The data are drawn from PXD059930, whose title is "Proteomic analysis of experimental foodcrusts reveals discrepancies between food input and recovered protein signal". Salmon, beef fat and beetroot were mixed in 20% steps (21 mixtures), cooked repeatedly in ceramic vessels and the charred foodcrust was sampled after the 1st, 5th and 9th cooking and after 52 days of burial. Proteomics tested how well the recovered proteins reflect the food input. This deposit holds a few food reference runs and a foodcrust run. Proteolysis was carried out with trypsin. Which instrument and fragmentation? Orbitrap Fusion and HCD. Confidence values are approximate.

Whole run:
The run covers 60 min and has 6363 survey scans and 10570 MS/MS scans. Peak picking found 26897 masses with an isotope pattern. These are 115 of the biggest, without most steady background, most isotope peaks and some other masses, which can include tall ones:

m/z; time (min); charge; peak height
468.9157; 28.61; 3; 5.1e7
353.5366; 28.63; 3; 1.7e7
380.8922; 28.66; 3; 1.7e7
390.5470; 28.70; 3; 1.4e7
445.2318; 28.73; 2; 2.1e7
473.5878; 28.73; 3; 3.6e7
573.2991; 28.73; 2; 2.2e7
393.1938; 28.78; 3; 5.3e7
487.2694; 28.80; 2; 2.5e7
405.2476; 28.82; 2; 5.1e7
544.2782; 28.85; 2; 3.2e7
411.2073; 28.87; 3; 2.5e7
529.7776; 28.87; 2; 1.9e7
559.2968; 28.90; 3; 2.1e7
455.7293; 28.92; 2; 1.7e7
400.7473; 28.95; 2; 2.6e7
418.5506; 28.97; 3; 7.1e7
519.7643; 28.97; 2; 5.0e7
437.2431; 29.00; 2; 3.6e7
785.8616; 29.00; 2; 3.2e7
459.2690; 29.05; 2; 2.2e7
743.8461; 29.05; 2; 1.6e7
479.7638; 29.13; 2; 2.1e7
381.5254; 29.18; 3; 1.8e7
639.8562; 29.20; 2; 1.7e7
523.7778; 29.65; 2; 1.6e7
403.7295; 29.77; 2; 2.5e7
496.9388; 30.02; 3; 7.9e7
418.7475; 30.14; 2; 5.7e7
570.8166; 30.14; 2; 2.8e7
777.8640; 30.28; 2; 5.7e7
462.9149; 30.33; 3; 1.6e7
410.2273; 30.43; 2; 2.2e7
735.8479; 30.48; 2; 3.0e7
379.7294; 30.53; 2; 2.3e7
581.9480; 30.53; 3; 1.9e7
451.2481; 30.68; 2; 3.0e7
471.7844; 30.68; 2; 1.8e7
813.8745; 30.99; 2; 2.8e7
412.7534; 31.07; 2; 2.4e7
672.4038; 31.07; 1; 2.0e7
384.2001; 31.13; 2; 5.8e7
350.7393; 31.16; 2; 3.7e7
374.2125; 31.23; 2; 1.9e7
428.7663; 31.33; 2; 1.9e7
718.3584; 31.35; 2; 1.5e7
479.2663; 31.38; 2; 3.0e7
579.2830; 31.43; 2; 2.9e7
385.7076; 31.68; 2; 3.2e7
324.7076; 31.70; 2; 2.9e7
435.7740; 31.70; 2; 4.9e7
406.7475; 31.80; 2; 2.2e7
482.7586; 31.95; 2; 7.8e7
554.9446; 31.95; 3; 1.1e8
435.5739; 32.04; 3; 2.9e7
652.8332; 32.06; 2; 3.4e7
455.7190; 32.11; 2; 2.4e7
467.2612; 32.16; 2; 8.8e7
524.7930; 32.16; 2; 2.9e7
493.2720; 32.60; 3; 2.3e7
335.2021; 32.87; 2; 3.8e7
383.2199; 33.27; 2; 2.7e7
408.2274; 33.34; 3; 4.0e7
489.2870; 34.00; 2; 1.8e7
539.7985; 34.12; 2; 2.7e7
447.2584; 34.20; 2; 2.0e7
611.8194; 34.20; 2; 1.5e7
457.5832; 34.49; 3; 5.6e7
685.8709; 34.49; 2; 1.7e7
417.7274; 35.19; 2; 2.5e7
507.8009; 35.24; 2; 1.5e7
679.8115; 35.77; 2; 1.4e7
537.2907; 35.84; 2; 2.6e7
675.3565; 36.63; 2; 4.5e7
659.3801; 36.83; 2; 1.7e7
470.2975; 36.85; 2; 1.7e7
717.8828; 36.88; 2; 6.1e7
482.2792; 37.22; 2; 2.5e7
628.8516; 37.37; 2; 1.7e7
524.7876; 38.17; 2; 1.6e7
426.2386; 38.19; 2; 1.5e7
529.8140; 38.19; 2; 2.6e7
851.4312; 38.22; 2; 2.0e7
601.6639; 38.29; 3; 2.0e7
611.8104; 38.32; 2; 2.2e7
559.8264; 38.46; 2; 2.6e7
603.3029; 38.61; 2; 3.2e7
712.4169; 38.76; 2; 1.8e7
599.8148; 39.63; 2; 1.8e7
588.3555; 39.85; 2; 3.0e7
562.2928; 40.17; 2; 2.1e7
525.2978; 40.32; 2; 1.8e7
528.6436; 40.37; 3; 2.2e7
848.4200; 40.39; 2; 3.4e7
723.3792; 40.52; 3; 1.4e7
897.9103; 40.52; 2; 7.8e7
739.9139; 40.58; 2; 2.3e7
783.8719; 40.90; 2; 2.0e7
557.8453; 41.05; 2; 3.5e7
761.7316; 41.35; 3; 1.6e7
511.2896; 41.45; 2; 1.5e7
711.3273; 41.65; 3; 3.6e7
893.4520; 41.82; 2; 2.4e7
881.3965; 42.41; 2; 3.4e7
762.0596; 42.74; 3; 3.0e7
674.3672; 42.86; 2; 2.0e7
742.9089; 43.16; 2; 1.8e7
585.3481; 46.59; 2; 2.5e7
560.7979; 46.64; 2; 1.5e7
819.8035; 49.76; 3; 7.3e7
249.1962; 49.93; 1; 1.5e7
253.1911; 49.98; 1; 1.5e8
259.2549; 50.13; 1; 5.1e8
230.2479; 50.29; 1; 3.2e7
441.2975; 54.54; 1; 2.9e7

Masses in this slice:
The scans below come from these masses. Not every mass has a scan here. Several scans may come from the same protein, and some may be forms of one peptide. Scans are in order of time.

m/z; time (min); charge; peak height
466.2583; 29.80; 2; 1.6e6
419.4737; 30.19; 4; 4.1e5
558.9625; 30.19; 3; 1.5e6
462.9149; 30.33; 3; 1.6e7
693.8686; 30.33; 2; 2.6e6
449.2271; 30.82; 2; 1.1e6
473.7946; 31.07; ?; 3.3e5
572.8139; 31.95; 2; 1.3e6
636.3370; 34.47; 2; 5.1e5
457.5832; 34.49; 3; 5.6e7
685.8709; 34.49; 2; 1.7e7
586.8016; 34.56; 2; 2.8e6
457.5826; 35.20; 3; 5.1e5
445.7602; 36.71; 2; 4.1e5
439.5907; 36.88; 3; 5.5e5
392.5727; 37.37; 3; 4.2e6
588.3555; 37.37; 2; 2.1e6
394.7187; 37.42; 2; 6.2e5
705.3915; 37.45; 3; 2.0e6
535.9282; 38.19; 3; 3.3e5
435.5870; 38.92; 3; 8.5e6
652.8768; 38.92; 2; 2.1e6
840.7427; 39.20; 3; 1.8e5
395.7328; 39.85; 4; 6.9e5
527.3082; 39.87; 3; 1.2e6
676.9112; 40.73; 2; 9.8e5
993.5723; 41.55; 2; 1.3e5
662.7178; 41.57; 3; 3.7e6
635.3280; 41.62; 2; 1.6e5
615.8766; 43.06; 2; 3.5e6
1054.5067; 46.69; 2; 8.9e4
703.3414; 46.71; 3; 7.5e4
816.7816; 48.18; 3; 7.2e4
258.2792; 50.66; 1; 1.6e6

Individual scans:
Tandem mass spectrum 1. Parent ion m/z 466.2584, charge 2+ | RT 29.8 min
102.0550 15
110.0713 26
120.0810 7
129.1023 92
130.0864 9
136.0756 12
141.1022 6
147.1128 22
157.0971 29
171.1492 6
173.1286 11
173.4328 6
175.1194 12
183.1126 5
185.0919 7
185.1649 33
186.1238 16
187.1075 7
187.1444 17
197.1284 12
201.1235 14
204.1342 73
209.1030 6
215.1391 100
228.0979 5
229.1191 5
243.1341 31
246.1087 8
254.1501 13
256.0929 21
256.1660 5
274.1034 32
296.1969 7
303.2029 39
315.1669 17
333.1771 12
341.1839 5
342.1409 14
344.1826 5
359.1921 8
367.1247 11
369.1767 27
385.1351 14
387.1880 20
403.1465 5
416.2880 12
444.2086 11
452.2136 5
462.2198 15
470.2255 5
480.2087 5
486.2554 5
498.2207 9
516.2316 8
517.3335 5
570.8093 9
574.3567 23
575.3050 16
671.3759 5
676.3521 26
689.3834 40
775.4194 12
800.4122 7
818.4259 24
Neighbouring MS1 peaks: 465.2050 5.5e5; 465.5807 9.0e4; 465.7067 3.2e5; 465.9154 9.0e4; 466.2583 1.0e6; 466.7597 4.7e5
Likeliest peptide: LEDGTLVGK (firm, 99%)
Protein: peptidylprolyl isomerase (BVRB_7g168220, A0A0J8BZW3)
Fragment matches:
y1+: 147.1128
y2+: 204.1342
y3+: 303.2029
y4+: 416.2880
y5+: 517.3335
y6+: 574.3567
y7+: 689.3834
y8+: 818.4259
b2+: 243.1341
b5+: 516.2316
y1-H2O+: 129.1023
y1-NH3+: 130.0864
y2-H2O+: 186.1238
y2-NH3+: 187.1075
y7-H2O+: 671.3759
y8-H2O+: 800.4122
b5-H2O+: 498.2207
a2+: 215.1391
internal DGT-H2O: 256.0929
internal DGT: 274.1034
internal DGTL: 387.1880
internal EDGT: 403.1465
imm(E): 102.0550

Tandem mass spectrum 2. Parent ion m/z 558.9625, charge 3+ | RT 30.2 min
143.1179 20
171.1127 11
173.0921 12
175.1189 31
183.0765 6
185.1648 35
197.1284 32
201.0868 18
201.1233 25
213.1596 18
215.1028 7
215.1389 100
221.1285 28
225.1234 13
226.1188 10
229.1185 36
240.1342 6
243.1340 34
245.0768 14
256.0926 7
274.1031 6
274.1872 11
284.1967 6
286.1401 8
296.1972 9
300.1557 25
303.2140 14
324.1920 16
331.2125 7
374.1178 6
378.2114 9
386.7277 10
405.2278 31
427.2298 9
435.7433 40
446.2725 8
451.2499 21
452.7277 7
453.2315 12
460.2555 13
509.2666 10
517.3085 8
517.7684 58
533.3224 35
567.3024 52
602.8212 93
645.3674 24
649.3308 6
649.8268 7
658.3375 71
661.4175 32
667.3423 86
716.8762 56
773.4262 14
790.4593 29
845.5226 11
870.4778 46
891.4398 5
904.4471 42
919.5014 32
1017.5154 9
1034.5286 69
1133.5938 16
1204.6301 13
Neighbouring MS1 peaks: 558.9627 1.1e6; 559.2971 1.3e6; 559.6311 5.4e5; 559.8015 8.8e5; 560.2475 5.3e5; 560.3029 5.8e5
Likeliest peptide: ELVEAVDEEKKMVR (firm, 99%)
Protein: Major latex like protein homolog (Q949M0)
Fragment matches:
y1+: 175.1189
y2+: 274.1872
y3+: 405.2278
y4+: 533.3224
y5+: 661.4175
y5++: 331.2125
y6+: 790.4593
y7+: 919.5014
y7++: 460.2555
y8+: 1034.5286
y8++: 517.7684
y9+: 1133.5938
y9++: 567.3024
y10+: 1204.6301
y10++: 602.8212
y11++: 667.3423
y12++: 716.8762
b2+: 243.1340
y6-H2O++: 386.7277
y7-H2O++: 451.2499
y11-H2O++: 658.3375
b2-H2O+: 225.1234
b3-H2O+: 324.1920
b4-H2O+: 453.2315
a2+: 215.1389
internal AV-CO: 143.1179
internal AV: 171.1127
internal EA-CO: 173.0921
internal EA-H2O: 183.0765
internal LV-CO: 185.1648
internal EA: 201.0868
internal VE-CO: 201.1233
internal LV: 213.1596
internal VD: 215.1028
internal VE: 229.1185
internal DE: 245.0768
internal AVD: 286.1401
internal VEA: 300.1557
internal DEE: 374.1178
Probably mixed in: TFPQQAGTIR (2+), giving y4+ 446.2725, y5+ 517.3085, y6+ 645.3674, y7+ 773.4262, y8+ 870.4778

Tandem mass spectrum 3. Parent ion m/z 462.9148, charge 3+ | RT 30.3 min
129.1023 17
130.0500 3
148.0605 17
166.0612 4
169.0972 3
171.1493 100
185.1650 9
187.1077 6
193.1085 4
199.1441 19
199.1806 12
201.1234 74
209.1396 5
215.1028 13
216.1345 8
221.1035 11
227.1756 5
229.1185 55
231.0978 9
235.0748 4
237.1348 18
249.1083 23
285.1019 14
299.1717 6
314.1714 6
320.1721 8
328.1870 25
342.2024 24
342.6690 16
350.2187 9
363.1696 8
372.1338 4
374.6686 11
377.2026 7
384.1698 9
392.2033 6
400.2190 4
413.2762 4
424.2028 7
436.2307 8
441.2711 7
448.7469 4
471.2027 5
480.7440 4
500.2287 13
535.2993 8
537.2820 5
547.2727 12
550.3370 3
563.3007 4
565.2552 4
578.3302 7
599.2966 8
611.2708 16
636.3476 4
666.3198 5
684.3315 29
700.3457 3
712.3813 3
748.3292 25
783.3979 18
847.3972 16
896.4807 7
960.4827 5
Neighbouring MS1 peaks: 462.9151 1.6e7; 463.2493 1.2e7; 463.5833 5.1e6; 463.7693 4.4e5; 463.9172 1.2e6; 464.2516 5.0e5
Likeliest peptide: VVDLIVHM[Oxidation]SKTE (firm, 99%)
Protein: Glyceraldehyde-3-phosphate dehydrogenase (A3FMH0)
Fragment matches:
y1+: 148.0605
y2+: 249.1083
y3+: 377.2026
y5+: 611.2708
y6+: 748.3292
y6++: 374.6686
y7+: 847.3972
y7++: 424.2028
y8+: 960.4827
y8++: 480.7440
y9++: 537.2820
b2+: 199.1441
b3+: 314.1714
y1-H2O+: 130.0500
y2-H2O+: 231.0978
y5-CH4SO+: 547.2727
y6-CH4SO+: 684.3315
y6-CH4SO++: 342.6690
y7-CH4SO+: 783.3979
y7-CH4SO++: 392.2033
y8-CH4SO+: 896.4807
y8-CH4SO++: 448.7469
a2+: 171.1493
internal VDL: 328.1870
internal DLI: 342.2024
internal IVH: 350.2187
internal M[Oxidation]SK: 363.1696
internal HM[Oxidation]S: 372.1338
internal VHM[Oxidation]: 384.1698
internal VDLI: 441.2711
internal VHM[Oxidation]S: 471.2027
internal HM[Oxidation]SK: 500.2287

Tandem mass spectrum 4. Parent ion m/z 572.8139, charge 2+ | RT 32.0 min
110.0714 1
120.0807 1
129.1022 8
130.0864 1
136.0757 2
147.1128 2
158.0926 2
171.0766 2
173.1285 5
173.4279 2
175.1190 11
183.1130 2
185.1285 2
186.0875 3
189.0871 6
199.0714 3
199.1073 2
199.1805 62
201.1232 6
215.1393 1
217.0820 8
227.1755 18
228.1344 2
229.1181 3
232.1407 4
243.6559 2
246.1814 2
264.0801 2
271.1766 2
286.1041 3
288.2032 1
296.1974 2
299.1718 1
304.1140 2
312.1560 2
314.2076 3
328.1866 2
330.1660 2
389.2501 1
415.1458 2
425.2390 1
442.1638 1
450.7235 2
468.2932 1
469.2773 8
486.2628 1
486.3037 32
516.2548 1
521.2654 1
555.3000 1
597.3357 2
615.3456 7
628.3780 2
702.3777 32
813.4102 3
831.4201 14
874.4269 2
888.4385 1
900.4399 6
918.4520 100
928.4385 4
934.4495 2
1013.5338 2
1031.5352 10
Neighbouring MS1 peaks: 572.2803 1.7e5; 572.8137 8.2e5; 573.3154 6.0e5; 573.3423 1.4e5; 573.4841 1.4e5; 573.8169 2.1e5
Likeliest peptide: LLSESEPTLR (firm, 99%)
Protein: Fumarylacetoacetase (BVRB_8g185200, A0A0J8EMK8)
Fragment matches:
y1+: 175.1190
y2+: 288.2032
y3+: 389.2501
y4+: 486.3037
y5+: 615.3456
y6+: 702.3777
y7+: 831.4201
y8+: 918.4520
y9+: 1031.5352
b2+: 227.1755
b3+: 314.2076
y1-NH3+: 158.0926
y2-NH3+: 271.1766
y4-H2O+: 468.2932
y4-NH3+: 469.2773
y5-H2O+: 597.3357
y5-H2O++: 299.1718
y7-H2O+: 813.4102
y8-H2O+: 900.4399
y8-H2O++: 450.7235
y9-H2O+: 1013.5338
b3-H2O+: 296.1974
b4-H2O+: 425.2390
a2+: 199.1805
internal LS-CO: 173.1285
internal LS-H2O: 183.1130
internal SE-CO: 189.0871
internal SE-H2O: 199.0714
internal PT: 199.1073
internal LS: 201.1232
internal TL: 215.1393
internal SE: 217.0820
internal SES-H2O: 286.1041
internal SES: 304.1140
internal LSE-H2O: 312.1560
internal LSE: 330.1660

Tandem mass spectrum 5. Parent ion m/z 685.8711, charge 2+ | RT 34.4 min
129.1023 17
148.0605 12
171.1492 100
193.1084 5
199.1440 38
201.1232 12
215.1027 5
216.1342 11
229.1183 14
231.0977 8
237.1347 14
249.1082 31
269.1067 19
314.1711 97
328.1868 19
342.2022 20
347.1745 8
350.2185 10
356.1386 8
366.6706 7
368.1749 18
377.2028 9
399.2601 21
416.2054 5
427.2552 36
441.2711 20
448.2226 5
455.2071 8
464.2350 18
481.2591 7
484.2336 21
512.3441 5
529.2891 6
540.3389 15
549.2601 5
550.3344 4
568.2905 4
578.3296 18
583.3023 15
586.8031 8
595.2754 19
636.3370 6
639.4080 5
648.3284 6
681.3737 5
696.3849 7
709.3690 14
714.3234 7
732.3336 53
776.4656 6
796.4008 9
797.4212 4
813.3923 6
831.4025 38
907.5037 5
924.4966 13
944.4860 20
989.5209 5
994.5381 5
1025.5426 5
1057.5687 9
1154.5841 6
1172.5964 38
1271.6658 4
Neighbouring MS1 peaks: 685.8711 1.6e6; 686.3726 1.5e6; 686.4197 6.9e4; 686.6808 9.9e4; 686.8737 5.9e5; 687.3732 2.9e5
Against scan 3, this peptide measures about 15.99 Da lighter. Recurring here: scan 3's b2+, b3+, y1+, y2+ and y3+. Shifted by that mass, divided by the ion's charge: scan 3's y5+ to 595.2754, y6+ to 732.3336, y6++ to 366.6706, y7+ to 831.4025, y7++ to 416.2054.
Likeliest peptide: VVDLIVHMSKTE (firm, 99%)
Protein: Glyceraldehyde-3-phosphate dehydrogenase (A3FMH0)
Fragment matches:
y1+: 148.0605
y2+: 249.1082
y3+: 377.2028
y4+: 464.2350
y5+: 595.2754
y6+: 732.3336
y6++: 366.6706
y7+: 831.4025
y7++: 416.2054
y8+: 944.4860
y9+: 1057.5687
y9++: 529.2891
y10+: 1172.5964
y10++: 586.8031
y11+: 1271.6658
y11++: 636.3370
b2+: 199.1440
b3+: 314.1711
b4+: 427.2552
b5+: 540.3389
b6+: 639.4080
b7+: 776.4656
b8+: 907.5037
b9+: 994.5381
y2-H2O+: 231.0977
y6-H2O+: 714.3234
y7-H2O+: 813.3923
y10-H2O+: 1154.5841
a2+: 171.1492
a4+: 399.2601
a5+: 512.3441
internal DL-CO: 201.1232
internal VD: 215.1027
internal SK: 216.1342
internal DL: 229.1183
internal VH: 237.1347
internal HM: 269.1067
internal VDL: 328.1868
internal DLI: 342.2022
internal MSK: 347.1745
internal IVH: 350.2185
internal HMS: 356.1386
internal VHM: 368.1749
internal VDLI: 441.2711
internal MSKT: 448.2226
internal VHMS: 455.2071
internal IVHM: 481.2591
internal HMSK: 484.2336

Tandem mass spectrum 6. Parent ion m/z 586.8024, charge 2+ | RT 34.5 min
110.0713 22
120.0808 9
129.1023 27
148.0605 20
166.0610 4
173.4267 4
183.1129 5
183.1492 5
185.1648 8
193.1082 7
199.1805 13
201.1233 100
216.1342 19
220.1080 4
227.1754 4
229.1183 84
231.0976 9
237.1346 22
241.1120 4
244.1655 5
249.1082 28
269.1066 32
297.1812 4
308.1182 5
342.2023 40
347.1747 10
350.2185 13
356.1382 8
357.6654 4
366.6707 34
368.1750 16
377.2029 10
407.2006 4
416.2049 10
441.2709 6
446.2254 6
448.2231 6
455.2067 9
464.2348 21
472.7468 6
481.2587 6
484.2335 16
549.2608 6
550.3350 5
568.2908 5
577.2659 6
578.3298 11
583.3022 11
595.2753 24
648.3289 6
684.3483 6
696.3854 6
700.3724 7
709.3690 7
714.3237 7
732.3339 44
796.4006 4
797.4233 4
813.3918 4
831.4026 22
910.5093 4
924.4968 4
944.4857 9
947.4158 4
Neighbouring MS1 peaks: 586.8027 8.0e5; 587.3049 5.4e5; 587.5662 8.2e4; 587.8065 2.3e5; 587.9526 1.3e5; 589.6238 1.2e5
Against scan 5, this peptide measures about 198.14 Da lighter. The peaks in common include that scan's y3+, y4+, y5+, y6+, y6++, y7+, y7++ and y8+. Shifted by that mass: scan 5's b4+ to 229.1183 (b2+ here), b5+ to 342.2023 (b3+ here), b6+ to 441.2709 (b4+ here), b7+ to 578.3298 (b5+ here), b8+ to 709.3690 (b6+ here).
Likeliest peptide: DLIVHMSKTE (firm, 99%)
Protein: Glyceraldehyde-3-phosphate dehydrogenase (A3FMH0)
Fragment matches:
y1+: 148.0605
y2+: 249.1082
y3+: 377.2029
y4+: 464.2348
y5+: 595.2753
y6+: 732.3339
y6++: 366.6707
y7+: 831.4026
y7++: 416.2049
y8+: 944.4857
y8++: 472.7468
b2+: 229.1183
b3+: 342.2023
b4+: 441.2709
b5+: 578.3298
b6+: 709.3690
b7+: 796.4006
b8+: 924.4968
y2-H2O+: 231.0976
y4-H2O+: 446.2254
y5-H2O+: 577.2659
y6-H2O+: 714.3237
y6-H2O++: 357.6654
y7-H2O+: 813.3918
y7-H2O++: 407.2006
a2+: 201.1233
a5+: 550.3350
internal LI-CO: 199.1805
internal SK: 216.1342
internal LI: 227.1754
internal VH: 237.1346
internal HM-CO: 241.1120
internal HM: 269.1066
internal MSK: 347.1747
internal IVH: 350.2185
internal HMS: 356.1382
internal VHM: 368.1750
internal MSKT: 448.2231
internal VHMS: 455.2067
internal IVHM: 481.2587
internal HMSK: 484.2335
imm(H): 110.0713

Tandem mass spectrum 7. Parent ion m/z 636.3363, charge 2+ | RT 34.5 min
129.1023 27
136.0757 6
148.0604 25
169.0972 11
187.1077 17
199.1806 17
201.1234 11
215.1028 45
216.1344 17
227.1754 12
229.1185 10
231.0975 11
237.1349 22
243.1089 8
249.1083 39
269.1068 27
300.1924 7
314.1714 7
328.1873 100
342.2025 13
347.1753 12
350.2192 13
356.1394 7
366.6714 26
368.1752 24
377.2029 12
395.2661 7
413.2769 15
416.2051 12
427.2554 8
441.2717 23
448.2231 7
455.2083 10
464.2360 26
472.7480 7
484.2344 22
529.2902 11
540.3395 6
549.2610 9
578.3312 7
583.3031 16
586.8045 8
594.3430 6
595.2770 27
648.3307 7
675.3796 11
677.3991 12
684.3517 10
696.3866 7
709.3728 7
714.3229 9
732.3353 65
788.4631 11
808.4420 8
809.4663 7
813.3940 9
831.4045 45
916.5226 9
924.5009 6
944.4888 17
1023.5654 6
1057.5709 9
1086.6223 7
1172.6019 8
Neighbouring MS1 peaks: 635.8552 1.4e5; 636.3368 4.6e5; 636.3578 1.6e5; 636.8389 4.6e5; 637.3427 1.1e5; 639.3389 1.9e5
Against scan 6, the neutral mass is about 99.07 Da heavier. Shared peaks include scan 6's y4+, y5+, y6+, y6++, y7+, y7++, y8+ and y8++. Moved by the same mass: that scan's b2+ to 328.1873 (b3+ here), b3+ to 441.2717 (b4+ here), b4+ to 540.3395 (b5+ here), b5+ to 677.3991 (b6+ here), b6+ to 808.4420 (b7+ here).
Likeliest peptide: VDLIVHMSKTE (firm, 99%)
Protein: Glyceraldehyde-3-phosphate dehydrogenase (A3FMH0)
Fragment matches:
y1+: 148.0604
y2+: 249.1083
y3+: 377.2029
y4+: 464.2360
y5+: 595.2770
y6+: 732.3353
y6++: 366.6714
y7+: 831.4045
y7++: 416.2051
y8+: 944.4888
y8++: 472.7480
y9+: 1057.5709
y9++: 529.2902
y10+: 1172.6019
y10++: 586.8045
b2+: 215.1028
b3+: 328.1873
b4+: 441.2717
b5+: 540.3395
b6+: 677.3991
b7+: 808.4420
b9+: 1023.5654
y2-H2O+: 231.0975
y6-H2O+: 714.3229
y7-H2O+: 813.3940
a2+: 187.1077
a3+: 300.1924
a4+: 413.2769
internal LI-CO: 199.1806
internal DL-CO: 201.1234
internal SK: 216.1344
internal LI: 227.1754
internal DL: 229.1185
internal VH: 237.1349
internal HM: 269.1068
internal DLI: 342.2025
internal MSK: 347.1753
internal IVH: 350.2192
internal HMS: 356.1394
internal VHM: 368.1752
internal MSKT: 448.2231
internal VHMS: 455.2083
internal HMSK: 484.2344

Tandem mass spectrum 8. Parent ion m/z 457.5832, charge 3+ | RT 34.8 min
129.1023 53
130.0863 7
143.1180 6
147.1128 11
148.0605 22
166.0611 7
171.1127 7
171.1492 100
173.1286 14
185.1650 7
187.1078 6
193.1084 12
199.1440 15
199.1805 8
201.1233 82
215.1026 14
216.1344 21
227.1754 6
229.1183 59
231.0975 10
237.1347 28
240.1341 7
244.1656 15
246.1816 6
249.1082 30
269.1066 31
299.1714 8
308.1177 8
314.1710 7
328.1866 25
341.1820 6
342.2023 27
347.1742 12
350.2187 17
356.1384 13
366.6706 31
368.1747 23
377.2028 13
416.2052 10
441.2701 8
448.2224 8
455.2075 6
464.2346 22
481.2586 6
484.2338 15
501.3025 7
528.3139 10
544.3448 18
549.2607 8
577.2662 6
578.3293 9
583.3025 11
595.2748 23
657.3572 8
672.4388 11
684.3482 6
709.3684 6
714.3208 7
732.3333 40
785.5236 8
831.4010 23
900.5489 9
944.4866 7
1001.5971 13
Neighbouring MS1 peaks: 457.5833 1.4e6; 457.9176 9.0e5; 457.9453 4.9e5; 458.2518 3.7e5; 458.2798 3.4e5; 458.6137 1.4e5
The same neutral mass as scan 5, in a different charge state and at about the same time. Recurring here: that scan's y3+, y4+, y5+, y6+, y6++, y7+, y7++ and y8+.
Likeliest peptide: VVDLIVHMSKTE (firm, 99%)
Protein: Glyceraldehyde-3-phosphate dehydrogenase (A3FMH0)
Fragment matches:
y1+: 148.0605
y2+: 249.1082
y3+: 377.2028
y4+: 464.2346
y5+: 595.2748
y6+: 732.3333
y6++: 366.6706
y7+: 831.4010
y7++: 416.2052
y8+: 944.4866
b2+: 199.1440
b3+: 314.1710
y2-H2O+: 231.0975
y5-H2O+: 577.2662
y6-H2O+: 714.3208
a2+: 171.1492
internal VDL: 328.1866
internal DLI: 342.2023
internal MSK: 347.1742
internal IVH: 350.2187
internal HMS: 356.1384
internal VHM: 368.1747
internal VDLI: 441.2701
internal MSKT: 448.2224
internal VHMS: 455.2075
internal IVHM: 481.2586
internal HMSK: 484.2338

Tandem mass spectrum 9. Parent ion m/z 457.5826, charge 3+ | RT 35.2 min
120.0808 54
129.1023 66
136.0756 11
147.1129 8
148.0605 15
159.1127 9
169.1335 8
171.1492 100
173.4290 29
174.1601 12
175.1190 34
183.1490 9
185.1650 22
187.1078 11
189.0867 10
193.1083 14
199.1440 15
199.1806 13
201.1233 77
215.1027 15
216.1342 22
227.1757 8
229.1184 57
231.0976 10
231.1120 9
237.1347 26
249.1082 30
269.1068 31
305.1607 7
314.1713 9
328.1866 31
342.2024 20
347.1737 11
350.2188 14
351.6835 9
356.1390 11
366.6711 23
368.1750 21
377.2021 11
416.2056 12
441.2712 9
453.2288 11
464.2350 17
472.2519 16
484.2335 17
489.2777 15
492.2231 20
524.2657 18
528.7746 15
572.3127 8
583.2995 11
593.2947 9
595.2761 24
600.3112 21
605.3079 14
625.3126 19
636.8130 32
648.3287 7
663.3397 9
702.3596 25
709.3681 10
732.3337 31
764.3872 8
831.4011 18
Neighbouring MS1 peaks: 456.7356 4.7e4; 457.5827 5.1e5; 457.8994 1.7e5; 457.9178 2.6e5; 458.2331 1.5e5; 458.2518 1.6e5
The same neutral mass as scan 5, in a different charge state. Shared peaks include that scan's y2+, y3+, y4+, y5+, y6+, y6++, y7+ and y7++.
Likeliest peptide: VVDLIVHMSKTE (firm, 99%)
Protein: Glyceraldehyde-3-phosphate dehydrogenase (A3FMH0)
Fragment matches:
y1+: 148.0605
y2+: 249.1082
y3+: 377.2021
y4+: 464.2350
y5+: 595.2761
y6+: 732.3337
y6++: 366.6711
y7+: 831.4011
y7++: 416.2056
b2+: 199.1440
b3+: 314.1713
y2-H2O+: 231.0976
a2+: 171.1492
internal VDL: 328.1866
internal DLI: 342.2024
internal MSK: 347.1737
internal IVH: 350.2188
internal HMS: 356.1390
internal VHM: 368.1750
internal VDLI: 441.2712
internal HMSK: 484.2335

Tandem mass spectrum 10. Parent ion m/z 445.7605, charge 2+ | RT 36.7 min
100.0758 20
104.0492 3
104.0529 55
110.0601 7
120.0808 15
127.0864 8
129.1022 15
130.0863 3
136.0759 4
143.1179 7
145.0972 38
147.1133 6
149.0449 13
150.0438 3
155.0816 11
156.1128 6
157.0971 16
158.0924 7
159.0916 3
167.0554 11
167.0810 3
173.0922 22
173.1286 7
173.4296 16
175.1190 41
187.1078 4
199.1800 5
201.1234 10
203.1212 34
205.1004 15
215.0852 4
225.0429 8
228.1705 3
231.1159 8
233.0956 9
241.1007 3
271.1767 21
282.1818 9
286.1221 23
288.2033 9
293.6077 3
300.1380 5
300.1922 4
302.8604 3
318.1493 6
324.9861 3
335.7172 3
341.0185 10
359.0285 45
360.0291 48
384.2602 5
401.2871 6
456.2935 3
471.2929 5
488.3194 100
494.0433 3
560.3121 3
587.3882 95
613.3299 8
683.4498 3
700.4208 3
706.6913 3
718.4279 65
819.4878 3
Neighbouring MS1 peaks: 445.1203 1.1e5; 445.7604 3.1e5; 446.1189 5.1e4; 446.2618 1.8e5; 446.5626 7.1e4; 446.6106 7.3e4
Likeliest peptide: ATMVSLLR (firm, 99%)
Protein: Phosphomannomutase (BVRB_009080, A0A0J8B6D7)
Fragment matches:
y1+: 175.1190
y2+: 288.2033
y3+: 401.2871
y4+: 488.3194
y5+: 587.3882
y6+: 718.4279
b2+: 173.0922
y1-NH3+: 158.0924
y2-NH3+: 271.1767
y3-NH3+: 384.2602
y4-NH3+: 471.2929
y6-H2O+: 700.4208
b2-H2O+: 155.0816
b3-H2O+: 286.1221
a2+: 145.0972
internal SL-CO: 173.1286
internal VS: 187.1078
internal SL: 201.1234
internal MV-CO: 203.1212
internal TM-CO: 205.1004
internal TM-H2O: 215.0852
internal MV: 231.1159
internal TM: 233.0956
internal VSL-H2O: 282.1818
internal MVS-H2O: 300.1380
internal VSL: 300.1922
internal MVS: 318.1493
imm(M): 104.0529

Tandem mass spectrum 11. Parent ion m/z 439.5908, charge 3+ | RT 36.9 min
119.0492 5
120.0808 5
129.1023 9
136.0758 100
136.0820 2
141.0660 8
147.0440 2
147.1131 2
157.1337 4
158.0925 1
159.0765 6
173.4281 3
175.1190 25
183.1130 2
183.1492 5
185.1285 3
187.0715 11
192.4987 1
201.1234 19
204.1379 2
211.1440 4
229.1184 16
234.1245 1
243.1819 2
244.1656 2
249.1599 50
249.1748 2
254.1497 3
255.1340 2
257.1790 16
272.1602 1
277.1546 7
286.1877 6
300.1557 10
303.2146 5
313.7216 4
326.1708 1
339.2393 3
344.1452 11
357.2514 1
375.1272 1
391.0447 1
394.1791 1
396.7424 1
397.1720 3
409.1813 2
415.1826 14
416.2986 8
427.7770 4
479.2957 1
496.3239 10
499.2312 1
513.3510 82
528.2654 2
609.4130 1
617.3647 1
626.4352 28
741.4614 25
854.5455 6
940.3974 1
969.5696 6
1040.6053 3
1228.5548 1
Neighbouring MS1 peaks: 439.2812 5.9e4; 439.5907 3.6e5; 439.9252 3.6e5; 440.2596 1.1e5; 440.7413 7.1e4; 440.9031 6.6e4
Likeliest peptide: YIADLDIPIKR (firm, 99%)
Protein: Phosphomannomutase (BVRB_009080, A0A0J8B6D7)
Fragment matches:
y1+: 175.1190
y2+: 303.2146
y3+: 416.2986
y4+: 513.3510
y4++: 257.1790
y5+: 626.4352
y5++: 313.7216
y6+: 741.4614
y7+: 854.5455
y7++: 427.7770
y8+: 969.5696
y9+: 1040.6053
b2+: 277.1546
y1-NH3+: 158.0925
y2-NH3+: 286.1877
y4-NH3+: 496.3239
y5-NH3+: 609.4130
a2+: 249.1599
internal IA-CO: 157.1337
internal AD-CO: 159.0765
internal IP-CO: 183.1492
internal IA: 185.1285
internal AD: 187.0715
internal DL-CO: 201.1234
internal IP: 211.1440
internal DL: 229.1184
internal IAD: 300.1557
internal DIP: 326.1708
internal PIK: 339.2393
internal DLD: 344.1452
internal ADLD: 415.1826
imm(Y): 136.0758

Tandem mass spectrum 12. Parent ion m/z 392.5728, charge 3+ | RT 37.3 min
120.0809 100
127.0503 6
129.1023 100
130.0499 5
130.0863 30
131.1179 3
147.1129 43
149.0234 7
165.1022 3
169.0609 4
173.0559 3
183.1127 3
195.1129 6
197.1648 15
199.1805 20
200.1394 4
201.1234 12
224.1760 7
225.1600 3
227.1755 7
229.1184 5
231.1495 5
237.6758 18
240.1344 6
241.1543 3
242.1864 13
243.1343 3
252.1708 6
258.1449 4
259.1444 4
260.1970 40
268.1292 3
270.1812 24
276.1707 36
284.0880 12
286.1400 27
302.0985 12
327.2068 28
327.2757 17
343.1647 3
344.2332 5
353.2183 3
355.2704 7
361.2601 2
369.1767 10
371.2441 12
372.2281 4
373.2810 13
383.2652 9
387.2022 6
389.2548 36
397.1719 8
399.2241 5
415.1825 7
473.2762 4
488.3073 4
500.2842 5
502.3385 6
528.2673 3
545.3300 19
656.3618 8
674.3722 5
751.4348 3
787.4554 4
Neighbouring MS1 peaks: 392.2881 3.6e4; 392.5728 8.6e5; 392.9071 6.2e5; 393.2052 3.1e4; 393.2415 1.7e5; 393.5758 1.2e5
Likeliest peptide: FKIIEGDLLK (firm, 99%)
Protein: Major latex like protein homolog (Q949M0)
Fragment matches:
y1+: 147.1129
y2+: 260.1970
y3+: 373.2810
y4+: 488.3073
y5+: 545.3300
y6+: 674.3722
y7+: 787.4554
b2+: 276.1707
b3+: 389.2548
b4+: 502.3385
y1-H2O+: 129.1023
y1-NH3+: 130.0863
y2-H2O+: 242.1864
y3-H2O+: 355.2704
y6-H2O+: 656.3618
b2-NH3+: 259.1444
b3-H2O+: 371.2441
b3-NH3+: 372.2281
a3+: 361.2601
internal GD: 173.0559
internal II-CO: 199.1805
internal DL-CO: 201.1234
internal II: 227.1755
internal DL: 229.1184
internal IE: 243.1343
internal EGD-H2O: 284.0880
internal GDL: 286.1400
internal EGD: 302.0985
internal GDLL: 399.2241
internal IEGD: 415.1825
imm(F): 120.0809

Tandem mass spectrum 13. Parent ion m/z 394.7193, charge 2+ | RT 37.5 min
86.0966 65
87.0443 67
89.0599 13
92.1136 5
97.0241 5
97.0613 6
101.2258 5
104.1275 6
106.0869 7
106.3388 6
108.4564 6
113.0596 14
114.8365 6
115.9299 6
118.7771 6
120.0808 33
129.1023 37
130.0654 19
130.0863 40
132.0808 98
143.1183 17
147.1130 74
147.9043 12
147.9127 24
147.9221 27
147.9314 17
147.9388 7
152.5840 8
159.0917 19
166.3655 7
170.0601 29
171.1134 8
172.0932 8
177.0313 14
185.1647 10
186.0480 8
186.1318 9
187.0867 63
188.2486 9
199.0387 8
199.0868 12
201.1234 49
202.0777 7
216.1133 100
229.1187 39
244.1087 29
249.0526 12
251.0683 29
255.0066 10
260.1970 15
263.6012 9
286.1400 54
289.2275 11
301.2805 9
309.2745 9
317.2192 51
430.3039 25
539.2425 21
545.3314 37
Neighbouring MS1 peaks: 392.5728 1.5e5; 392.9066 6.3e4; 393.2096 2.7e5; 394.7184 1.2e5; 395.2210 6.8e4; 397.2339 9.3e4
Likeliest peptide: GWDIGIK (fair, 70%) or GWDLGIK (speculative, 20%)
The I/L forms fit the peaks equally well.
Protein: peptidylprolyl isomerase (BVRB_7g168220, A0A0J8BZW3)
Fragment matches, taking the likeliest candidate:
y1+: 147.1130
y2+: 260.1970
y3+: 317.2192
y4+: 430.3039
y5+: 545.3314
b2+: 244.1087
y1-H2O+: 129.1023
y1-NH3+: 130.0863
a2+: 216.1133
internal DIG: 286.1400
imm(L/I): 86.0966
imm(W): 159.0917

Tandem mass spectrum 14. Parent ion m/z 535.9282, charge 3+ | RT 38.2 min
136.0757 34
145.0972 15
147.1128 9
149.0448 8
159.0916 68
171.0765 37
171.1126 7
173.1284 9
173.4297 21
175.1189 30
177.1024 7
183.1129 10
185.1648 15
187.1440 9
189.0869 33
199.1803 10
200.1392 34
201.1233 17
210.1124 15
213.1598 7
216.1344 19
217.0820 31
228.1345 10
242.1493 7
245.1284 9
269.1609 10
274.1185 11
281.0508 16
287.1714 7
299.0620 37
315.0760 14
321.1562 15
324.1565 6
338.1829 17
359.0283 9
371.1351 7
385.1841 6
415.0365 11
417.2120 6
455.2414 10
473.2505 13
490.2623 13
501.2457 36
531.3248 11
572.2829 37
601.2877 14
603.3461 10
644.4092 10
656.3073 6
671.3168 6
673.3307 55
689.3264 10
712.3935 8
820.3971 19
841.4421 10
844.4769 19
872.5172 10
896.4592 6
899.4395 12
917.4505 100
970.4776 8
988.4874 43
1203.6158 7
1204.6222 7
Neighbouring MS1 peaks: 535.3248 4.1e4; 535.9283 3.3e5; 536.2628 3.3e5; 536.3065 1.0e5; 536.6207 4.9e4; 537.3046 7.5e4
Likeliest peptide: TDWSKAPFTAYYR (firm, 99%)
Fragment matches:
y1+: 175.1189
y2+: 338.1829
y3+: 501.2457
y4+: 572.2829
y5+: 673.3307
y6+: 820.3971
y7+: 917.4505
y8+: 988.4874
y10+: 1203.6158
b2+: 217.0820
b6+: 689.3264
y2-NH3+: 321.1562
y5-NH3+: 656.3073
y7-H2O+: 899.4395
y8-H2O+: 970.4776
b6-H2O+: 671.3168
a2+: 189.0869
internal KA: 200.1392
internal SK: 216.1344
internal PF: 245.1284
internal SKA-H2O: 269.1609
internal WS: 274.1185
internal SKA: 287.1714
internal APFT: 417.2120
internal WSKA: 473.2505
imm(Y): 136.0757
imm(W): 159.0916
y10+ isotope: 1204.6222

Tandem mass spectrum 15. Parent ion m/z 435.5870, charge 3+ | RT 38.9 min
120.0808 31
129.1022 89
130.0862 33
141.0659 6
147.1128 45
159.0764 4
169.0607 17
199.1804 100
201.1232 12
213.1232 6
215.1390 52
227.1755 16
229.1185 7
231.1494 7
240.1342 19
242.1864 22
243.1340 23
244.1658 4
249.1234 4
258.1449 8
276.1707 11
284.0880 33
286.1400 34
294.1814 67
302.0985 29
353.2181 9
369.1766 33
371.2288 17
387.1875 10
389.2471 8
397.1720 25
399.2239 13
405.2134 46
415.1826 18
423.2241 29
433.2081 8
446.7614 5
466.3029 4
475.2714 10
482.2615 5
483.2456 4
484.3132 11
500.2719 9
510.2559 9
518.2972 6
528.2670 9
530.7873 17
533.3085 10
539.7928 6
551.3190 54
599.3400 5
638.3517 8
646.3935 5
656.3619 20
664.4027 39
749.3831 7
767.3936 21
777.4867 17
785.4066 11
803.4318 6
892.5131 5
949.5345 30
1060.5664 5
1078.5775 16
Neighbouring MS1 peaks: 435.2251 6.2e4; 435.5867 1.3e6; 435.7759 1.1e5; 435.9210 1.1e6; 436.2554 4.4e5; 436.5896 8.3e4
Likeliest peptide: IIEGDLLKEFK (firm, 99%)
Protein: Major latex like protein homolog (Q949M0)
Fragment matches:
y1+: 147.1128
y2+: 294.1814
y3+: 423.2241
y4+: 551.3190
y5+: 664.4027
y6+: 777.4867
y6++: 389.2471
y7+: 892.5131
y7++: 446.7614
y8+: 949.5345
y8++: 475.2714
y9+: 1078.5775
y9++: 539.7928
b2+: 227.1755
b5+: 528.2670
y1-H2O+: 129.1022
y1-NH3+: 130.0862
y2-H2O+: 276.1707
y3-H2O+: 405.2134
y4-H2O+: 533.3085
y5-H2O+: 646.3935
y9-H2O+: 1060.5664
y9-H2O++: 530.7873
b5-H2O+: 510.2559
a2+: 199.1804
a5+: 500.2719
internal DL-CO: 201.1232
internal IE-CO: 215.1390
internal DL: 229.1185
internal KE-H2O: 240.1342
internal LK: 242.1864
internal IE: 243.1340
internal KE: 258.1449
internal EGD-H2O: 284.0880
internal GDL: 286.1400
internal EGD: 302.0985
internal LKE-H2O: 353.2181
internal LKE: 371.2288
internal GDLL: 399.2239
internal IEGD: 415.1826
internal LLKE: 484.3132
internal LKEF: 518.2972
imm(F): 120.0808

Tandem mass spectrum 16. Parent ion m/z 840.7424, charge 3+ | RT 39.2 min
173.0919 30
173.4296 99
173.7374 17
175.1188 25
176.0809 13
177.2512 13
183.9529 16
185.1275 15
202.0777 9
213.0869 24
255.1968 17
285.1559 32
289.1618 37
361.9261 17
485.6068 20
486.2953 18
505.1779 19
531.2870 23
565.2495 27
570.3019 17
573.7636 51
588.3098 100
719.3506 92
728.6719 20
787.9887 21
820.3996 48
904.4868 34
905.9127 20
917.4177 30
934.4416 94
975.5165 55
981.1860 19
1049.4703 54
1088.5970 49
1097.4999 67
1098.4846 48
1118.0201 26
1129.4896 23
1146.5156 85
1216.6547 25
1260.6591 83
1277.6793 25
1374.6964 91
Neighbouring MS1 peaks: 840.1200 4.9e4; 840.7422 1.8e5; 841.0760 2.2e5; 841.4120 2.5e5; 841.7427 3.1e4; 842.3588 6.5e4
Likeliest peptide: TALAIRYDALGDNPDNTMGLENR (firm, 99%)
Protein: Matrix attachment region binding protein (marb, Q1H8M3)
Fragment matches:
y1+: 175.1188
y2+: 289.1618
y4+: 531.2870
y5+: 588.3098
y6+: 719.3506
y7+: 820.3996
y8+: 934.4416
y9+: 1049.4703
y10+: 1146.5156
y10++: 573.7636
y20++: 1118.0201
b2+: 173.0919
b8+: 904.4868
b9+: 975.5165
b12+: 1260.6591
b13+: 1374.6964
y5-H2O+: 570.3019
y8-NH3+: 917.4177
y10-NH3+: 1129.4896
y10-NH3++: 565.2495
internal AL: 185.1275
internal PD: 213.0869

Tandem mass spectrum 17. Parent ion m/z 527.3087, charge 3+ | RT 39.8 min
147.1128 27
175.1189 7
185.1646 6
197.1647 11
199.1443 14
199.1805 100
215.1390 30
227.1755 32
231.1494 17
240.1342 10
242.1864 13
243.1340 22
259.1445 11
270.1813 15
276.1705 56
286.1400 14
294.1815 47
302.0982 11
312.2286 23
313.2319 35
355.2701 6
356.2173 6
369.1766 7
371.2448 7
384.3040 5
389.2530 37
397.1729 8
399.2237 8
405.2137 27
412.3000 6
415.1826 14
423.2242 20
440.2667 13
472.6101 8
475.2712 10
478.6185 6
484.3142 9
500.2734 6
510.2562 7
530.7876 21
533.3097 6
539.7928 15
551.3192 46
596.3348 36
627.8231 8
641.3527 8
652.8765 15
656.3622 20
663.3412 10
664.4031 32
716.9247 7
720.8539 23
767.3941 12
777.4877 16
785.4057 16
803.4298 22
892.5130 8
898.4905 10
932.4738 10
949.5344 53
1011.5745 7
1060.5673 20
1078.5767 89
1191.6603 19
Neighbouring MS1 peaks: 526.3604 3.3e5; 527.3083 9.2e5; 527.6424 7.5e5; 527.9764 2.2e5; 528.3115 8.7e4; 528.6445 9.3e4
Compared with scan 15, this peptide measures about 275.17 Da heavier. The peaks in common include that scan's y4+, y5+, y6+, y7+, y8+, y8++, y9+ and y9++. Shifted by that mass: scan 15's b5+ to 803.4298 (b7+ here).
Likeliest peptide: FKIIEGDLLKEFK (firm, 99%)
Protein: Major latex like protein homolog (Q949M0)
Fragment matches:
y1+: 147.1128
y2+: 294.1815
y3+: 423.2242
y4+: 551.3192
y5+: 664.4031
y6+: 777.4877
y7+: 892.5130
y8+: 949.5344
y8++: 475.2712
y9+: 1078.5767
y9++: 539.7928
y10+: 1191.6603
y10++: 596.3348
y11++: 652.8765
y12++: 716.9247
b2+: 276.1705
b3+: 389.2530
b7+: 803.4298
y3-H2O+: 405.2137
y4-H2O+: 533.3097
y9-H2O+: 1060.5673
y9-H2O++: 530.7876
b2-NH3+: 259.1445
b3-H2O+: 371.2448
internal II-CO: 199.1805
internal IE-CO: 215.1390
internal II: 227.1755
internal KI: 242.1864
internal IE: 243.1340
internal GDL: 286.1400
internal EGD: 302.0982
internal KII: 355.2701
internal IIE: 356.2173
internal GDLL: 399.2237
internal IEGD: 415.1826
internal KIIE: 484.3142

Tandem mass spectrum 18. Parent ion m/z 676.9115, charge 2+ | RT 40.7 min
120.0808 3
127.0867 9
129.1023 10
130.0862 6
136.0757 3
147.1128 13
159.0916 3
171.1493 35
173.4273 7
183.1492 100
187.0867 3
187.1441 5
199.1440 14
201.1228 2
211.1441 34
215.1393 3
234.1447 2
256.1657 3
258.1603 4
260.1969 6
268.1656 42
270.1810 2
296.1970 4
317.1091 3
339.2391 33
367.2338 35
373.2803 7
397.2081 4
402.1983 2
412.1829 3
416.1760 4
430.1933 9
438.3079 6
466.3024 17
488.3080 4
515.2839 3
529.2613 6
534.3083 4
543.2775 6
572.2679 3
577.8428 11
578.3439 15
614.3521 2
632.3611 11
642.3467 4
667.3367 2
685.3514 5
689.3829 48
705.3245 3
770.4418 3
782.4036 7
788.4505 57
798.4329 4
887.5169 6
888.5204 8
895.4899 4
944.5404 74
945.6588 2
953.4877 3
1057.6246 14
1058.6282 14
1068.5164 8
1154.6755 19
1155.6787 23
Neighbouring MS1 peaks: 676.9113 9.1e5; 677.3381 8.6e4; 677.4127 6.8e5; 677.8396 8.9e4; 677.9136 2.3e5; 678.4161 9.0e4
Likeliest peptide: VVPIGVVGGSDLIK (firm, 99%)
Protein: Phosphomannomutase (BVRB_009080, A0A0J8B6D7)
Fragment matches:
y1+: 147.1128
y2+: 260.1969
y3+: 373.2803
y4+: 488.3080
y6+: 632.3611
y7+: 689.3829
y8+: 788.4505
y9+: 887.5169
y10+: 944.5404
y11+: 1057.6246
y12+: 1154.6755
y12++: 577.8428
b2+: 199.1440
b3+: 296.1970
b5+: 466.3024
y1-H2O+: 129.1023
y1-NH3+: 130.0862
y6-H2O+: 614.3521
y8-H2O+: 770.4418
a2+: 171.1493
a5+: 438.3079
internal PI-CO: 183.1492
internal PI: 211.1441
internal GVV: 256.1657
internal PIG: 268.1656
internal IGV: 270.1810
internal GGSD: 317.1091
internal VPIG: 367.2338
y12++ isotope: 578.3439
y11+ isotope: 1058.6282
y12+ isotope: 1155.6787

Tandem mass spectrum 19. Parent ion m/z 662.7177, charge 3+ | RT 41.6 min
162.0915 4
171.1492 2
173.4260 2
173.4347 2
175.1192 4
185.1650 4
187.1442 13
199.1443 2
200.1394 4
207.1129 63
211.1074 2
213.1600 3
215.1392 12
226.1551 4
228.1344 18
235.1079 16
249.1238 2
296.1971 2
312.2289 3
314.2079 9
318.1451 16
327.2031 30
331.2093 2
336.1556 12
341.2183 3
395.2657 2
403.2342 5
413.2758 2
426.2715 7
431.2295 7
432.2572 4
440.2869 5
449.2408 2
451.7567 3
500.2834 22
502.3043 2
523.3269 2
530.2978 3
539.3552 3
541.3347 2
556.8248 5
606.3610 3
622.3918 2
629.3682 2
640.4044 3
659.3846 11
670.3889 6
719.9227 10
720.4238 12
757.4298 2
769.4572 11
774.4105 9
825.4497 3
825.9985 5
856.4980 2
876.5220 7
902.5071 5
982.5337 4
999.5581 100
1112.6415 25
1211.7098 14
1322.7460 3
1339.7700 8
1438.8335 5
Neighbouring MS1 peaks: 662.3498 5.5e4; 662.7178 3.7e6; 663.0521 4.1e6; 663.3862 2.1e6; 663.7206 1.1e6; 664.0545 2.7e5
Likeliest peptide: SFTLVVQVIPKDNITGVR (firm, 99%)
Protein: Major latex like protein homolog (Q949M0)
Fragment matches:
y1+: 175.1192
y3+: 331.2093
y4+: 432.2572
y6+: 659.3846
y7+: 774.4105
y8+: 902.5071
y8++: 451.7567
y9+: 999.5581
y9++: 500.2834
y10+: 1112.6415
y10++: 556.8248
y11+: 1211.7098
y11++: 606.3610
y12+: 1339.7700
y12++: 670.3889
y13+: 1438.8335
y13++: 719.9227
y14++: 769.4572
y15++: 825.9985
y16++: 876.5220
b2+: 235.1079
b3+: 336.1556
b4+: 449.2408
y9-NH3+: 982.5337
y12-NH3+: 1322.7460
b3-H2O+: 318.1451
b4-H2O+: 431.2295
b5-H2O+: 530.2978
b6-H2O+: 629.3682
b7-H2O+: 757.4298
b8-H2O+: 856.4980
a2+: 207.1129
internal VV-CO: 171.1492
internal LV-CO: 185.1650
internal TL-CO: 187.1442
internal VV: 199.1443
internal VQ-CO: 200.1394
internal LV: 213.1600
internal TL: 215.1392
internal PK: 226.1551
internal VQ: 228.1344
internal FT: 249.1238
internal TLV-H2O: 296.1971
internal LVV: 312.2289
internal TLV: 314.2079
internal VVQ: 327.2031
internal QVI: 341.2183
internal TLVV: 413.2758
internal VVQV: 426.2715
internal LVVQ: 440.2869
y13++ isotope: 720.4238

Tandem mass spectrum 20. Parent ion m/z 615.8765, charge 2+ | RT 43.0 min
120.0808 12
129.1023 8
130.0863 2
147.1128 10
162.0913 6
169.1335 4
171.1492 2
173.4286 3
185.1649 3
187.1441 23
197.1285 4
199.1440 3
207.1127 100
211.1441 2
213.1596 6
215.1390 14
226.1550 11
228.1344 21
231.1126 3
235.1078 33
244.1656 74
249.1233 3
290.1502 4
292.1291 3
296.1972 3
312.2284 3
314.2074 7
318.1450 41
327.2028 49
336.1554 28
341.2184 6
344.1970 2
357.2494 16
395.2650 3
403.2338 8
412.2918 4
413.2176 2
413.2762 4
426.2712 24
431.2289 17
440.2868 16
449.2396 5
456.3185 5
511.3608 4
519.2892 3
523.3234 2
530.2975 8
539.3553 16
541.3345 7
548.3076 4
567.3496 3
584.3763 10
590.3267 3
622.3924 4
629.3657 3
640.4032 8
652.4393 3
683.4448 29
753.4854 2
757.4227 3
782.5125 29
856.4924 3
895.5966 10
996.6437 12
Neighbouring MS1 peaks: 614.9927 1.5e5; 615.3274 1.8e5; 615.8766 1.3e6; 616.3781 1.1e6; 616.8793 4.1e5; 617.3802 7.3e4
Against scan 19, the neutral mass is about 755.39 Da lighter. Recurring here: that scan's b2+, b3+ and b4+. Moved by the same mass: scan 19's y8+ to 147.1128 (y1+ here), y9+ to 244.1656 (y2+ here), y10+ to 357.2494 (y3+ here), y11+ to 456.3185 (y4+ here), y12+ to 584.3763 (y5+ here).
Likeliest peptide: SFTLVVQVIPK (firm, 99%)
Protein: Major latex like protein homolog (Q949M0)
Fragment matches:
y1+: 147.1128
y2+: 244.1656
y3+: 357.2494
y4+: 456.3185
y5+: 584.3763
y6+: 683.4448
y7+: 782.5125
y8+: 895.5966
y9+: 996.6437
b2+: 235.1078
b3+: 336.1554
b4+: 449.2396
b5+: 548.3076
y1-H2O+: 129.1023
y1-NH3+: 130.0863
y2-H2O+: 226.1550
y5-NH3+: 567.3496
b3-H2O+: 318.1450
b4-H2O+: 431.2289
b5-H2O+: 530.2975
b6-H2O+: 629.3657
b7-H2O+: 757.4227
b8-H2O+: 856.4924
a2+: 207.1127
internal VV-CO: 171.1492
internal LV-CO: 185.1649
internal TL-CO: 187.1441
internal TL-H2O: 197.1285
internal VV: 199.1440
internal IP: 211.1441
internal LV: 213.1596
internal TL: 215.1390
internal VQ: 228.1344
internal FT-H2O: 231.1126
internal FT: 249.1233
internal TLV-H2O: 296.1972
internal LVV: 312.2284
internal TLV: 314.2074
internal VVQ: 327.2028
internal QVI: 341.2184
internal TLVV: 413.2762
internal VVQV: 426.2712
internal LVVQ: 440.2868
imm(F): 120.0808

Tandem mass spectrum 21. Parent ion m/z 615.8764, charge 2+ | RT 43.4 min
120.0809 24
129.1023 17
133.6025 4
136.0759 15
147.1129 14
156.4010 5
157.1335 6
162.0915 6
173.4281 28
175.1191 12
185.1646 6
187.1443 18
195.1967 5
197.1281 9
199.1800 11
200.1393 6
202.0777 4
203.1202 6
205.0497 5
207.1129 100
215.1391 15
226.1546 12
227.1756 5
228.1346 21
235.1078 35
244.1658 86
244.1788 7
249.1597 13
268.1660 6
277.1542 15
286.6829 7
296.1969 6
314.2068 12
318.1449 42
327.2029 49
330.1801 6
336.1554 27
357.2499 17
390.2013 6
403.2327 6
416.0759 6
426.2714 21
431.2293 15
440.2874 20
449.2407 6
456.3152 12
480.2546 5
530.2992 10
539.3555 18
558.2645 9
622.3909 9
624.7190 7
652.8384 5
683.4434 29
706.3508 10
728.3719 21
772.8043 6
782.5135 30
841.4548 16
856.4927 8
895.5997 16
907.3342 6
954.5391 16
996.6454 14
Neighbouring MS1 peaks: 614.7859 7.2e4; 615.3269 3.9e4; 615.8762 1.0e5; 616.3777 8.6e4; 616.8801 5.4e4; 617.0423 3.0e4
Same precursor as scan 20 and at about the same time. Recurring here: scan 20's y1+, y2+, y3+, y4+, y6+, y7+, y8+ and y9+.
Likeliest peptide: SFTLVVQVIPK (firm, 99%)
Protein: Major latex like protein homolog (Q949M0)
Fragment matches:
y1+: 147.1129
y2+: 244.1658
y3+: 357.2499
y4+: 456.3152
y6+: 683.4434
y7+: 782.5135
y8+: 895.5997
y9+: 996.6454
b2+: 235.1078
b3+: 336.1554
b4+: 449.2407
y1-H2O+: 129.1023
y2-H2O+: 226.1546
b3-H2O+: 318.1449
b4-H2O+: 431.2293
b5-H2O+: 530.2992
b8-H2O+: 856.4927
a2+: 207.1129
internal TL-CO: 187.1443
internal TL-H2O: 197.1281
internal VQ-CO: 200.1393
internal TL: 215.1391
internal VQ: 228.1346
internal TLV-H2O: 296.1969
internal TLV: 314.2068
internal VVQ: 327.2029
internal VVQV: 426.2714
internal LVVQ: 440.2874
imm(F): 120.0809

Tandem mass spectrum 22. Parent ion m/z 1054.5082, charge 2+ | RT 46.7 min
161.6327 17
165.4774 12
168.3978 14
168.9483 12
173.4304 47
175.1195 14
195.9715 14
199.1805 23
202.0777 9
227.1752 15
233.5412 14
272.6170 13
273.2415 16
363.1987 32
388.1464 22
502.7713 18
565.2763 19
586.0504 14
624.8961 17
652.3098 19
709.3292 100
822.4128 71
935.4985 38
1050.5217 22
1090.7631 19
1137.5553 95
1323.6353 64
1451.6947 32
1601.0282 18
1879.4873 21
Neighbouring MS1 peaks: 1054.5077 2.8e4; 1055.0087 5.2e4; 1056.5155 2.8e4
Likeliest peptide: ILGNSGDQWSDLLGSAMSTR (firm, 99%)
Protein: Acid phosphatase (BVRB_3g068050, A0A0J8BFX4)
Fragment matches:
y1+: 175.1195
y3+: 363.1987
y5+: 565.2763
y6+: 652.3098
y7+: 709.3292
y8+: 822.4128
y9+: 935.4985
y10+: 1050.5217
y11+: 1137.5553
y12+: 1323.6353
y13+: 1451.6947
b2+: 227.1752
a2+: 199.1805
internal SGDQ: 388.1464

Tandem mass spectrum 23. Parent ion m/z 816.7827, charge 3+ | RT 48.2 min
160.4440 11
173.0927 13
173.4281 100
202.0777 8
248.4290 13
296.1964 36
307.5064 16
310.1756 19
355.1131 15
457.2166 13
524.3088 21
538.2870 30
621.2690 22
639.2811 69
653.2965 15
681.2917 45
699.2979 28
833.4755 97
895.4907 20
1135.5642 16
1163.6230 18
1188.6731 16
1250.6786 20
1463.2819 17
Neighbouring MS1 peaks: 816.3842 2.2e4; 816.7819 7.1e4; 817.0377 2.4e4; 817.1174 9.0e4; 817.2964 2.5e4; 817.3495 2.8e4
Likeliest peptide: no reliable match

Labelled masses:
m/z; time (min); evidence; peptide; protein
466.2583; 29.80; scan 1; LEDGTLVGK; peptidylprolyl isomerase (A0A0J8BZW3)
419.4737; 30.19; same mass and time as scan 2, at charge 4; ELVEAVDEEKKMVR; Major latex like protein homolog (Q949M0)
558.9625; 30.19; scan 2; ELVEAVDEEKKMVR; Major latex like protein homolog (Q949M0)
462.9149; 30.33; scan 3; VVDLIVHM[Oxidation]SKTE; Glyceraldehyde-3-phosphate dehydrogenase (A3FMH0)
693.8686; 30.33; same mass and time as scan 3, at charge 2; VVDLIVHM[Oxidation]SKTE; Glyceraldehyde-3-phosphate dehydrogenase (A3FMH0)
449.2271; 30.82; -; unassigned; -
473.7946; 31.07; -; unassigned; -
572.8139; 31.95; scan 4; LLSESEPTLR; Fumarylacetoacetase (A0A0J8EMK8)
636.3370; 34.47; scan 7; VDLIVHMSKTE; Glyceraldehyde-3-phosphate dehydrogenase (A3FMH0)
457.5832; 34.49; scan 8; VVDLIVHMSKTE; Glyceraldehyde-3-phosphate dehydrogenase (A3FMH0)
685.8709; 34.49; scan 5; VVDLIVHMSKTE; Glyceraldehyde-3-phosphate dehydrogenase (A3FMH0)
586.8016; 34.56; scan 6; DLIVHMSKTE; Glyceraldehyde-3-phosphate dehydrogenase (A3FMH0)
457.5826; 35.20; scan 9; VVDLIVHMSKTE; Glyceraldehyde-3-phosphate dehydrogenase (A3FMH0)
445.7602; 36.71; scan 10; ATMVSLLR; Phosphomannomutase (A0A0J8B6D7)
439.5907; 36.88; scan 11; YIADLDIPIKR; Phosphomannomutase (A0A0J8B6D7)
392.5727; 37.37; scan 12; FKIIEGDLLK; Major latex like protein homolog (Q949M0)
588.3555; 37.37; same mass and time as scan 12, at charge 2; FKIIEGDLLK; Major latex like protein homolog (Q949M0)
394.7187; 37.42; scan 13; GWDIGIK (I or L uncertain); peptidylprolyl isomerase (A0A0J8BZW3)
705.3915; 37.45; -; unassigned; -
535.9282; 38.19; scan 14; TDWSKAPFTAYYR; -
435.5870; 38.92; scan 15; IIEGDLLKEFK; Major latex like protein homolog (Q949M0)
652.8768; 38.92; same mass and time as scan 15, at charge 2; IIEGDLLKEFK; Major latex like protein homolog (Q949M0)
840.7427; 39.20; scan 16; TALAIRYDALGDNPDNTMGLENR; marb
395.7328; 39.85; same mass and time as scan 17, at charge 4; FKIIEGDLLKEFK; Major latex like protein homolog (Q949M0)
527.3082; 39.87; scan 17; FKIIEGDLLKEFK; Major latex like protein homolog (Q949M0)
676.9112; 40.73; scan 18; VVPIGVVGGSDLIK; Phosphomannomutase (A0A0J8B6D7)
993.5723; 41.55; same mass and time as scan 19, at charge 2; SFTLVVQVIPKDNITGVR; Major latex like protein homolog (Q949M0)
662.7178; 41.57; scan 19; SFTLVVQVIPKDNITGVR; Major latex like protein homolog (Q949M0)
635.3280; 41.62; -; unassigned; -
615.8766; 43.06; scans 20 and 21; SFTLVVQVIPK; Major latex like protein homolog (Q949M0)
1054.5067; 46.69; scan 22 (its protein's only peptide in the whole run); ILGNSGDQWSDLLGSAMSTR; Acid phosphatase (A0A0J8BFX4) (rests on one peptide)
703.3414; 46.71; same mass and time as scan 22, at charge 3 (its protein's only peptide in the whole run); ILGNSGDQWSDLLGSAMSTR; Acid phosphatase (A0A0J8BFX4) (rests on one peptide)
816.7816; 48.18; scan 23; unassigned; -
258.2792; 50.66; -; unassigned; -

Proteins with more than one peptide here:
- Scans 1 and 13: 2 peptides of peptidylprolyl isomerase (BVRB_7g168220, A0A0J8BZW3). These scans cover residues 96-102 and 184-192 of its 547 residues.
- Scans 2, 12, 15, 17, 19, 20 and 21: 6 peptides of Major latex like protein homolog (Q949M0). These scans cover residues 71-115 of its 150 residues.
- Scans 3, 5, 6, 7, 8 and 9: 3 peptides of Glyceraldehyde-3-phosphate dehydrogenase (A3FMH0). These scans cover residues 326-337 of its 337 residues.
- Scans 10, 11 and 18: 3 peptides of Phosphomannomutase (BVRB_009080, A0A0J8B6D7). These scans cover residues 35-48, 103-113 and 152-159 of its 245 residues.